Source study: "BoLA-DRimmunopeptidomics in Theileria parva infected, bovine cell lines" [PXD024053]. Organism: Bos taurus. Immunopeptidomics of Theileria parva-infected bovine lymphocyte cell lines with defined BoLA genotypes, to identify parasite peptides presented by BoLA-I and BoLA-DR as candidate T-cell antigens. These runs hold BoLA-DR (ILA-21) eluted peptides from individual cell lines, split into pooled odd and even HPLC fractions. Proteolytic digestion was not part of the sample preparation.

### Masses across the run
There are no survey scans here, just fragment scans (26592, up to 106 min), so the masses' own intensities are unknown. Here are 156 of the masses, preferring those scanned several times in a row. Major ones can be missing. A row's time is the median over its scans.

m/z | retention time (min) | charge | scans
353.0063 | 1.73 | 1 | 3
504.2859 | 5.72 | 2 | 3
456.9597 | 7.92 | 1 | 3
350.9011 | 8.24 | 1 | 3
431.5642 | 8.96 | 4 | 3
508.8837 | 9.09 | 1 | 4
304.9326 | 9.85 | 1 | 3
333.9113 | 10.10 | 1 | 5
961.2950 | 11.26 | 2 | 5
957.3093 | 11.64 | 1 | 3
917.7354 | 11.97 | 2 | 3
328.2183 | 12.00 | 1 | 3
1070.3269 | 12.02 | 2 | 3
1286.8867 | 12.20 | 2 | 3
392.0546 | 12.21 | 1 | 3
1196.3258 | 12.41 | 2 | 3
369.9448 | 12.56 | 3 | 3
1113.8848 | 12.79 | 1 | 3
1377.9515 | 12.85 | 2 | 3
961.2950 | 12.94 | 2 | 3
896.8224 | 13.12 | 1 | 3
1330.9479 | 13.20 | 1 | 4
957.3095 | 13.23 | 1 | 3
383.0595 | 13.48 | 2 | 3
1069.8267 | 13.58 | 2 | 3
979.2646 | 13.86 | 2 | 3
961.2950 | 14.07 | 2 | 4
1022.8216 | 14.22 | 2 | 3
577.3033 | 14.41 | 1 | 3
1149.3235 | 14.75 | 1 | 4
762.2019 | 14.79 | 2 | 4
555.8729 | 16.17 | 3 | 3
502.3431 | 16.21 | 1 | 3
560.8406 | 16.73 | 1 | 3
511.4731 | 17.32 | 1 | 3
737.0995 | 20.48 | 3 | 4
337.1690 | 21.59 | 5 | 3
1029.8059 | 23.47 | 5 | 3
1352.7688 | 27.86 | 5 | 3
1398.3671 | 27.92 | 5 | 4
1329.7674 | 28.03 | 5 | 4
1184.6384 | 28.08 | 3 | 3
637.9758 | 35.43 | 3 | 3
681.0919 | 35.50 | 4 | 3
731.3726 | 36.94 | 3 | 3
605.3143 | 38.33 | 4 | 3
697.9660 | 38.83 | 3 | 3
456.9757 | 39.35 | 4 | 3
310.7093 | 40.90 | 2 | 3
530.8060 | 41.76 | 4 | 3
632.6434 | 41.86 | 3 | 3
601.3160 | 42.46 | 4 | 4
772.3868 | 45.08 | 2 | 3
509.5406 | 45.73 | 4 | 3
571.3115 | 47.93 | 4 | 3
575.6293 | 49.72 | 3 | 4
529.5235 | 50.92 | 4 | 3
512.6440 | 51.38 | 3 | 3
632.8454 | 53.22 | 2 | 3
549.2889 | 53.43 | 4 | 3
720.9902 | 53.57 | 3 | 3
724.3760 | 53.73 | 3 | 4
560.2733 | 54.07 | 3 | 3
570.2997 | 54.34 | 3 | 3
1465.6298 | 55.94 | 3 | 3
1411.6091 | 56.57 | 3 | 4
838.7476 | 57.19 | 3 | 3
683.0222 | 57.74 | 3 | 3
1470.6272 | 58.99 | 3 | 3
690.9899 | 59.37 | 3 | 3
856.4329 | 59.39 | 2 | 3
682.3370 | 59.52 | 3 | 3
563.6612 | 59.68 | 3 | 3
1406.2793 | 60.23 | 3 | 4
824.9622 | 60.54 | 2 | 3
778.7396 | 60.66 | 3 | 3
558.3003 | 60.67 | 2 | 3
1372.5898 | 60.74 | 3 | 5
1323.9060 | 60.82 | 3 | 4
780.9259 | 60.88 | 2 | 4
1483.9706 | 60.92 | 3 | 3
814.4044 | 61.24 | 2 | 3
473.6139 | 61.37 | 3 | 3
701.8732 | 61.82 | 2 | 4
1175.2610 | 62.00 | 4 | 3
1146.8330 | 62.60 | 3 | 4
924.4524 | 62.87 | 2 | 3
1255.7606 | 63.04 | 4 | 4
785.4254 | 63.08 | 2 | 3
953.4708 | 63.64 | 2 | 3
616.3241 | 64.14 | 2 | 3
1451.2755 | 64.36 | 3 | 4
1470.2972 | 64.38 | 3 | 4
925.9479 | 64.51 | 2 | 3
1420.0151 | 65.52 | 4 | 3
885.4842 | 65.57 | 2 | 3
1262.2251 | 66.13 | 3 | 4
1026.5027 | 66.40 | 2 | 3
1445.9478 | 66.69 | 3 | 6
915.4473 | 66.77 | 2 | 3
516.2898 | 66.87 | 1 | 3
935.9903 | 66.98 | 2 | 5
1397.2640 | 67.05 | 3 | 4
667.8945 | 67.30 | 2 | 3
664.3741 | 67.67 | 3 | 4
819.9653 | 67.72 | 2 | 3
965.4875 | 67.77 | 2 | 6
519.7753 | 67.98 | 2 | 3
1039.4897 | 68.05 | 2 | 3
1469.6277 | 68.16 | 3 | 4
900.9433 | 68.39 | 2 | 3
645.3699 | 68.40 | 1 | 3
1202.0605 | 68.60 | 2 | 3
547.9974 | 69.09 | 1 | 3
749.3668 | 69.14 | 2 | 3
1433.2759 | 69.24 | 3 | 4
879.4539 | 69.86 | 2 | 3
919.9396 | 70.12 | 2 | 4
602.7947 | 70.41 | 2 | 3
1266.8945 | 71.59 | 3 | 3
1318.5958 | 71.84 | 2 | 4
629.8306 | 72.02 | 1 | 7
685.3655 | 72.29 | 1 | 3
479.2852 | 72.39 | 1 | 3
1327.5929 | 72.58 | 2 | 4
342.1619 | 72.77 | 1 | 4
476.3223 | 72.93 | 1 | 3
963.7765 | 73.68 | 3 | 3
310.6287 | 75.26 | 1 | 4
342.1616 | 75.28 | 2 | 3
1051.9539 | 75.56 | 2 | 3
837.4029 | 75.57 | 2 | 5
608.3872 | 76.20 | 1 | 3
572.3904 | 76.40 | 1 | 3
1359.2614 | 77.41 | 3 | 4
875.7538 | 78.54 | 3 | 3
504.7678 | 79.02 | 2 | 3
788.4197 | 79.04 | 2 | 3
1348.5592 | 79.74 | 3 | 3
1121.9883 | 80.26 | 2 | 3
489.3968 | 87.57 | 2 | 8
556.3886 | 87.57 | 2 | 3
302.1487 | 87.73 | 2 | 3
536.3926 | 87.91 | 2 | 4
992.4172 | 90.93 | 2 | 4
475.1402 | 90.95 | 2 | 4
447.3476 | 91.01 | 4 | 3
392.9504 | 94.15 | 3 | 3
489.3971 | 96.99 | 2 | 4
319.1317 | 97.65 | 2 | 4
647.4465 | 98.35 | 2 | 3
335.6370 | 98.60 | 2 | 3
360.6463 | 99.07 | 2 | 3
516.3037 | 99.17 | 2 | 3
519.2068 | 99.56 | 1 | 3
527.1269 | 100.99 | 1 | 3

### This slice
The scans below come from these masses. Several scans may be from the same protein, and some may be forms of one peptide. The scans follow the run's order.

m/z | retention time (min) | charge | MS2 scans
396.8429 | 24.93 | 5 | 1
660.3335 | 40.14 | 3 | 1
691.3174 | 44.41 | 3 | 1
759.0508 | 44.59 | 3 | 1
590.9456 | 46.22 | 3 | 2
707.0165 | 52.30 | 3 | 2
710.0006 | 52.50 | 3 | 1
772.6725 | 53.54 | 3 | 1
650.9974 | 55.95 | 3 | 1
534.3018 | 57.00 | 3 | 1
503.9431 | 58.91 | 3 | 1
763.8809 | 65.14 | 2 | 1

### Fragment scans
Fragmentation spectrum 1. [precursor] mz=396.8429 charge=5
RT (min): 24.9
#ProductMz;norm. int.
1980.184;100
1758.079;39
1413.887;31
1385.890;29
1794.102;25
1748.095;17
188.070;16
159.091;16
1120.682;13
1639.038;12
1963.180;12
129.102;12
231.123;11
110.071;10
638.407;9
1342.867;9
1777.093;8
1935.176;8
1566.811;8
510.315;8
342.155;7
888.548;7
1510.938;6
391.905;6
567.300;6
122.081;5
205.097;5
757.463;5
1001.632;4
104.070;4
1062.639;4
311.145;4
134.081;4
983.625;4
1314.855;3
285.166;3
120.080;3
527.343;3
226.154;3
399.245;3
Best hit: ARGPKKHLKRVAAPKHW, very high, 99%
Annotated peaks: 1980.184 (parent), 1758.079 (b16-H2O), 1413.887 (b13), 1385.890 (a13), 159.091 (imm(W)), 1639.038 (b15), 110.071 (imm(H)), 638.407 (b6), 510.315 (b5), 342.155 (y2), 888.548 (b8), 1510.938 (b14), 567.300 (y4), 205.097 (y1), 134.081 (b3-H2O 2+), 285.166 (b3)

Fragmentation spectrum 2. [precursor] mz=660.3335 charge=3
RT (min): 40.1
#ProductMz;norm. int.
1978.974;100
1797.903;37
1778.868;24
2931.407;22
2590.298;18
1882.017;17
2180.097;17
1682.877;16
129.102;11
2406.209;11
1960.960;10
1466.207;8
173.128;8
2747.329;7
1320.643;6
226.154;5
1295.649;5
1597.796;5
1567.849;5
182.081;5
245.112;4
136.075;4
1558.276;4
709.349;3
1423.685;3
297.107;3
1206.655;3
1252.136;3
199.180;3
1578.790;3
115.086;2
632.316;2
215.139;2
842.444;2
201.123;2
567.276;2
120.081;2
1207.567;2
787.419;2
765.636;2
Best hit: SIAKRYSTNGKITFDDY, high, 90%
Annotated peaks: 1978.974 (parent), 1797.903 (b16), 1778.868 (y15), 1682.877 (b15), 173.128 (a2), 1567.849 (b14), 182.081 (y1), 136.075 (imm(Y)), 297.107 (y2), 1206.655 (b11), 201.123 (b2), 120.081 (imm(F))

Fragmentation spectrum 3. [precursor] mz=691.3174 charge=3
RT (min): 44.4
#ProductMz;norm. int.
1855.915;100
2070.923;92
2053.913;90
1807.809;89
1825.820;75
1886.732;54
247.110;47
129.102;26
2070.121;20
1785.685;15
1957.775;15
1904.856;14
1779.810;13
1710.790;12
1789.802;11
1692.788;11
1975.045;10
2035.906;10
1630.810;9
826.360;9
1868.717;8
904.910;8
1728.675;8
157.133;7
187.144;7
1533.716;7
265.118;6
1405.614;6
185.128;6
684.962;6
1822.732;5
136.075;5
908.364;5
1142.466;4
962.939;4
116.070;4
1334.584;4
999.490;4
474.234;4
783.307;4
Best hit: EYKAFYKSFSKESDDPM, high, 90%
Annotated peaks: 1807.809 (b15-H2O), 1825.820 (b15), 247.110 (y2), 1904.856 (b16-H2O), 1779.810 (y15), 1710.790 (b14), 1692.788 (b14-H2O), 826.360 (y14 2+), 904.910 (b15-NH3 2+), 265.118 (a2), 136.075 (imm(Y)), 908.364 (y8), 1142.466 (y10), 962.939 (y16-H2O 2+), 999.490 (b8-H2O), 474.234 (b4-H2O)

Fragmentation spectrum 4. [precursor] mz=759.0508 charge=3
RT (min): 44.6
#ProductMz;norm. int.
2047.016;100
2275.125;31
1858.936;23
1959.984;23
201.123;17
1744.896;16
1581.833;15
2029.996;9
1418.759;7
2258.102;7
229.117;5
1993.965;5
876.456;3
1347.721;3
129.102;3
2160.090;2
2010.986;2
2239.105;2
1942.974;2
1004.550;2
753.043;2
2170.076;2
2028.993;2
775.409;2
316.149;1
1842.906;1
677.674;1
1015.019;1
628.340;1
Best hit: DISTNYYASQKKTFEINPR, very high, 99%
Annotated peaks: 2047.016 (y17), 2275.125 (parent), 1858.936 (y15), 1959.984 (y16), 201.123 (a2), 1744.896 (y14), 1581.833 (y13), 2029.996 (y17-NH3), 1418.759 (y12), 229.117 (b2), 876.456 (y7), 1347.721 (y11), 2160.090 (y18), 1942.974 (y16-NH3), 1004.550 (y8), 753.043 (parent-H2O 3+), 2028.993 (y17-H2O), 775.409 (y6), 316.149 (b3), 628.340 (y5)

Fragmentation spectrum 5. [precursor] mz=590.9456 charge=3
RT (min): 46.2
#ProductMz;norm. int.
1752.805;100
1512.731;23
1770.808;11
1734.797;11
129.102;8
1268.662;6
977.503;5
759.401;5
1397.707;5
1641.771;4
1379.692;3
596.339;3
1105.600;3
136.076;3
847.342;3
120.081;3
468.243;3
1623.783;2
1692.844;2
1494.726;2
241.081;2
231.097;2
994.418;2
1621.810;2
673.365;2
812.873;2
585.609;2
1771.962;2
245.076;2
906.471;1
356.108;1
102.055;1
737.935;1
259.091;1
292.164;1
Best hit: EEDEYKAFYKSFSK, very high, 99%
Annotated peaks: 1512.731 (y12), 1770.808 (parent), 129.102 (y1-H2O), 1268.662 (y10), 977.503 (y8), 759.401 (y6), 1397.707 (y11), 1641.771 (y13), 1379.692 (y11-H2O), 596.339 (y5), 1105.600 (y9), 136.076 (imm(Y)), 847.342 (b7-H2O), 120.081 (imm(F)), 468.243 (y4), 1494.726 (y12-H2O), 241.081 (b2-H2O), 231.097 (a2), 994.418 (b8-H2O), 906.471 (y7), 356.108 (b3-H2O), 102.055 (a1), 259.091 (b2)

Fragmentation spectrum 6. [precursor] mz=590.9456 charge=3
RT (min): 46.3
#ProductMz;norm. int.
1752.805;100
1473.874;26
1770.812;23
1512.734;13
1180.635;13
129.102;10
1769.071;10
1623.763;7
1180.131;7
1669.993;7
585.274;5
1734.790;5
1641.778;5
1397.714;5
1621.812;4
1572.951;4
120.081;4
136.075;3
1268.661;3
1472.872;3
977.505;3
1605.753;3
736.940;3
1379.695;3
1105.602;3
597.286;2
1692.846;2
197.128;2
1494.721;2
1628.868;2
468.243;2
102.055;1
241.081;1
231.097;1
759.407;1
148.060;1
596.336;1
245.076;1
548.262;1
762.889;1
The same precursor as scan 5 and at about the same time. Shared peaks include scan 5's y5, y6, y8, y9, y10, y11, y12 and y13.
Best hit: EEDEYKAFYKSFSK, very high, 99%
Annotated peaks: 1770.812 (parent), 1512.734 (y12), 129.102 (y1-H2O), 1623.763 (y13-H2O), 585.274 (parent-NH3 3+), 1641.778 (y13), 1397.714 (y11), 120.081 (imm(F)), 136.075 (imm(Y)), 1268.661 (y10), 977.505 (y8), 1379.695 (y11-H2O), 1105.602 (y9), 1494.721 (y12-H2O), 468.243 (y4), 102.055 (a1), 241.081 (b2-H2O), 231.097 (a2), 759.407 (y6), 596.336 (y5)

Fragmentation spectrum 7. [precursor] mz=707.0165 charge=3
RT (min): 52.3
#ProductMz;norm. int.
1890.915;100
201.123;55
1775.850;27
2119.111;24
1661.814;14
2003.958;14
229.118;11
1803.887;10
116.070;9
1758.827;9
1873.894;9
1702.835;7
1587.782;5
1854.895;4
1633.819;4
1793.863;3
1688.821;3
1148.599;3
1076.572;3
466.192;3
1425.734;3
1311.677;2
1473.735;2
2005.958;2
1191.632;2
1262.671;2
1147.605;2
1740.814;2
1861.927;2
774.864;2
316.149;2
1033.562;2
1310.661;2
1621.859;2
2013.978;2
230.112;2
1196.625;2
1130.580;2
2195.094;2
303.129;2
Compared with scan 4, this peptide measures about 156.10 Da lighter. Recurring here: scan 4's b2 and b3. Shifted by that mass: scan 4's y11 to 1191.632 (y10 here), y12 to 1262.671 (y11 here), y13 to 1425.734 (y12 here), y15 to 1702.835 (y14 here), y16 to 1803.887 (y15 here).
Best hit: DISTNYYASQKKTFEINP, high, 90%
Annotated peaks: 1890.915 (y16), 201.123 (a2), 2003.958 (b17), 229.118 (b2), 1803.887 (y15), 116.070 (y1), 1758.827 (b15-H2O), 1873.894 (y16-NH3), 1702.835 (y14), 466.192 (internal STNY), 1425.734 (y12), 1191.632 (y10), 1262.671 (y11), 316.149 (b3), 230.112 (y2), 303.129 (internal STN)

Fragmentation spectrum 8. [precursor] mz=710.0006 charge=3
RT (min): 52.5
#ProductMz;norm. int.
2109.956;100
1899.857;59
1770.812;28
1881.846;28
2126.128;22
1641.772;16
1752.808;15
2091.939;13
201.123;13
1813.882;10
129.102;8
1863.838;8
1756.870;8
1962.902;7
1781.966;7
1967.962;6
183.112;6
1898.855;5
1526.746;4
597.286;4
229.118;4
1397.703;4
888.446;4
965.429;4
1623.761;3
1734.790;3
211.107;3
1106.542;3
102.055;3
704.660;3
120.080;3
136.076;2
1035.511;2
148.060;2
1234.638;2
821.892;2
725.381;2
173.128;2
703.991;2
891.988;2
Best hit: EVEEDEYKAFYKSFSKE, very high, 99%
Annotated peaks: 1899.857 (y15), 1770.812 (y14), 1881.846 (y15-H2O), 1641.772 (y13), 1752.808 (y14-H2O), 201.123 (a2), 1962.902 (b16-H2O), 1526.746 (y12), 597.286 (y5), 229.118 (b2), 1397.703 (y11), 888.446 (y7), 1623.761 (y13-H2O), 211.107 (b2-H2O), 1106.542 (y9), 102.055 (a1), 120.080 (imm(F)), 136.076 (imm(Y)), 1035.511 (y8), 148.060 (y1), 1234.638 (y10), 725.381 (y6), 703.991 (parent-H2O 3+)

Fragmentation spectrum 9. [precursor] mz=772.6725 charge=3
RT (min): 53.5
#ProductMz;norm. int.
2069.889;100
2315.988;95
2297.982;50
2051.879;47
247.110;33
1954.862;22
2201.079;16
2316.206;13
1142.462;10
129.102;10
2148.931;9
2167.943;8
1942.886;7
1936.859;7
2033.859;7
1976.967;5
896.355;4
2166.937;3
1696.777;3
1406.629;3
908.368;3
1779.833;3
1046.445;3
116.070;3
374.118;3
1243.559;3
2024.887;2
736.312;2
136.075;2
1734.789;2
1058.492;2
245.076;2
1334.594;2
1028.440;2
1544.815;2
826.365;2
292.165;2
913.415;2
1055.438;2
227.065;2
Relative to scan 3, this peptide measures about 244.07 Da heavier. Recurring here: that scan's y2, y8, y10, y14 2+ and y15. Moved by the same mass: that scan's b14 to 1954.862 (b16 here), b15 to 2069.889 (b17 here).
Best hit: EDEYKAFYKSFSKESDDPM, very high, 99%
Annotated peaks: 2069.889 (b17), 2315.988 (parent), 2051.879 (b17-H2O), 247.110 (y2), 1954.862 (b16), 1142.462 (y10), 2148.931 (b18-H2O), 2167.943 (b18 isotope), 1942.886 (y16), 1936.859 (b16-H2O), 2166.937 (b18), 908.368 (y8), 1779.833 (y15), 1046.445 (b8), 374.118 (b3), 1243.559 (b10-H2O), 736.312 (b6), 136.075 (imm(Y)), 1734.789 (b14-H2O), 245.076 (b2), 1028.440 (b8-H2O), 826.365 (y14 2+), 292.165 (internal YK), 1055.438 (y9), 227.065 (b2-H2O)

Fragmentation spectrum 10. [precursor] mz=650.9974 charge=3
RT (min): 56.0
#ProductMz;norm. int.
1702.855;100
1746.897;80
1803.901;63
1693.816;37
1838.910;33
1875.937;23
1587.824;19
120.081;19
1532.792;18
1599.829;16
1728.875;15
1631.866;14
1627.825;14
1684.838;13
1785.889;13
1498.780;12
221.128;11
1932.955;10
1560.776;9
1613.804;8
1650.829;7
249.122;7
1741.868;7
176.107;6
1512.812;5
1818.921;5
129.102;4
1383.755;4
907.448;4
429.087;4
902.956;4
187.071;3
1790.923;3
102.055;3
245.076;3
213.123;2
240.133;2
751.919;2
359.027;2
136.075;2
Best hit: FTDGTIRLSRLELEDEG, high, 90%
Annotated peaks: 1702.855 (y15), 1746.897 (b15), 1803.901 (y16), 1875.937 (b16), 1587.824 (y14), 120.081 (imm(F)), 1728.875 (b15-H2O), 1631.866 (b14), 1684.838 (y15-H2O), 1785.889 (y16-H2O), 221.128 (a2), 249.122 (b2), 187.071 (y2-H2O), 102.055 (imm(E)), 245.076 (internal ED), 751.919 (b13 2+)

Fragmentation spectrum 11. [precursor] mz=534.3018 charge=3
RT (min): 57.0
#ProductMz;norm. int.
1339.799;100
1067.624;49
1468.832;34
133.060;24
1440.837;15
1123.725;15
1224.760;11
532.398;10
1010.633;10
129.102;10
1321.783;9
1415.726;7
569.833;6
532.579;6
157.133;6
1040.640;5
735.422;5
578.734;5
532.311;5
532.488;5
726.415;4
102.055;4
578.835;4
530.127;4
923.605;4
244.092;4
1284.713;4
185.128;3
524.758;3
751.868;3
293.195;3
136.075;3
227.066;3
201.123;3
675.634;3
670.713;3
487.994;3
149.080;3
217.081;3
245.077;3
Best hit: ALDKIRLISLTDEN, very high, 99%
Annotated peaks: 1339.799 (b12), 1468.832 (b13), 133.060 (y1), 1440.837 (a13), 1123.725 (b10), 1224.760 (b11), 1010.633 (b9), 1321.783 (b12-H2O), 157.133 (a2), 726.415 (b13-NH3 2+), 102.055 (imm(E)), 923.605 (b8), 244.092 (y2-H2O), 1284.713 (y11-NH3), 185.128 (b2), 201.123 (internal IS), 217.081 (internal TD), 245.077 (y2-NH3)

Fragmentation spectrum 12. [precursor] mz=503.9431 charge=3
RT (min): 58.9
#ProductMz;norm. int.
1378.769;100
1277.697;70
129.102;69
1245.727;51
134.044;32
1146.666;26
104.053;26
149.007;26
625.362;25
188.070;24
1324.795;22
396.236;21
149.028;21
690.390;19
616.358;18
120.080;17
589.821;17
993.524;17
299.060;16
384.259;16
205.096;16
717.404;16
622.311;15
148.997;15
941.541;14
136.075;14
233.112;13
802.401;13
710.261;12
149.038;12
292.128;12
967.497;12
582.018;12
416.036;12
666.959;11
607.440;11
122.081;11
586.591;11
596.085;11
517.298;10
Best hit: MPKYLNFVKGVVD, high, 95%
Annotated peaks: 1378.769 (y12), 1277.697 (b11), 134.044 (y1), 104.053 (imm(M)), 616.358 (y6), 120.080 (imm(F)), 589.821 (b10 2+), 993.524 (b8), 384.259 (internal VKGV), 136.075 (imm(Y)), 233.112 (y2), 517.298 (y5)

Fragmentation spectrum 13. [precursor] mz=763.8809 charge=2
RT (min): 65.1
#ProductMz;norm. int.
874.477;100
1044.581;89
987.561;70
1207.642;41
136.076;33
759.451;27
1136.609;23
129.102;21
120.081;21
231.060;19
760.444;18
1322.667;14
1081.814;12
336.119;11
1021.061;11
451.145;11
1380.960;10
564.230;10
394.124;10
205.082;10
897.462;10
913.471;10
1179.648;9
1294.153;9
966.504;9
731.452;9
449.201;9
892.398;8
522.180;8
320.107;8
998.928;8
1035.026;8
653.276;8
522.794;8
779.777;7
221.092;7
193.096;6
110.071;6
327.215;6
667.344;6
Best hit: AVRFTALDLGYDDA, very high, 99%
Annotated peaks: 874.477 (b8), 1044.581 (b10), 987.561 (b9), 1207.642 (b11), 136.076 (imm(Y)), 759.451 (b7), 120.081 (imm(F)), 231.060 (internal DD), 1322.667 (b12), 336.119 (internal GYD), 451.145 (internal GYDD), 394.124 (internal YDD), 205.082 (y2), 1179.648 (a11), 731.452 (a7), 449.201 (internal DLGY), 522.180 (y5-H2O), 320.107 (y3), 653.276 (y6), 522.794 (b10 2+), 221.092 (internal GY), 193.096 (internal GY-CO), 327.215 (b3)

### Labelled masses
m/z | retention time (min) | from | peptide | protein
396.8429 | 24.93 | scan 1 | ARGPKKHLKRVAAPKHW | RPS4
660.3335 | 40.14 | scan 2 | SIAKRYSTNGKITFDDY | SRI
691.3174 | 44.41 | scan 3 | EYKAFYKSFSKESDDPM | HSP90B1
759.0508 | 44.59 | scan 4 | DISTNYYASQKKTFEINPR | HSP90B1
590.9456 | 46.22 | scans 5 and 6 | EEDEYKAFYKSFSK | HSP90B1
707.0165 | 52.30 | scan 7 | DISTNYYASQKKTFEINP | HSP90B1
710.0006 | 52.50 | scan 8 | EVEEDEYKAFYKSFSKE | HSP90B1
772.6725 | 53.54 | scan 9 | EDEYKAFYKSFSKESDDPM | HSP90B1
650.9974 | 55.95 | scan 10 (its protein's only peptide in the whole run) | FTDGTIRLSRLELEDEG | NECTIN1 (rests on one peptide)
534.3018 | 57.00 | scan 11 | ALDKIRLISLTDEN | HSP90B1
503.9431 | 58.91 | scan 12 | MPKYLNFVKGVVD | HSP90B1
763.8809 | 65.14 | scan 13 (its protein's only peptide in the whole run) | AVRFTALDLGYDDA | LRP10 (rests on one peptide)

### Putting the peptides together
- Scans 3, 4, 5, 6, 7, 8, 9, 11 and 12: 8 peptides of Endoplasmin (HSP90B1, Q95M18). These scans cover residues 111-124, 349-370, 426-438 and 672-690 of its 804 residues.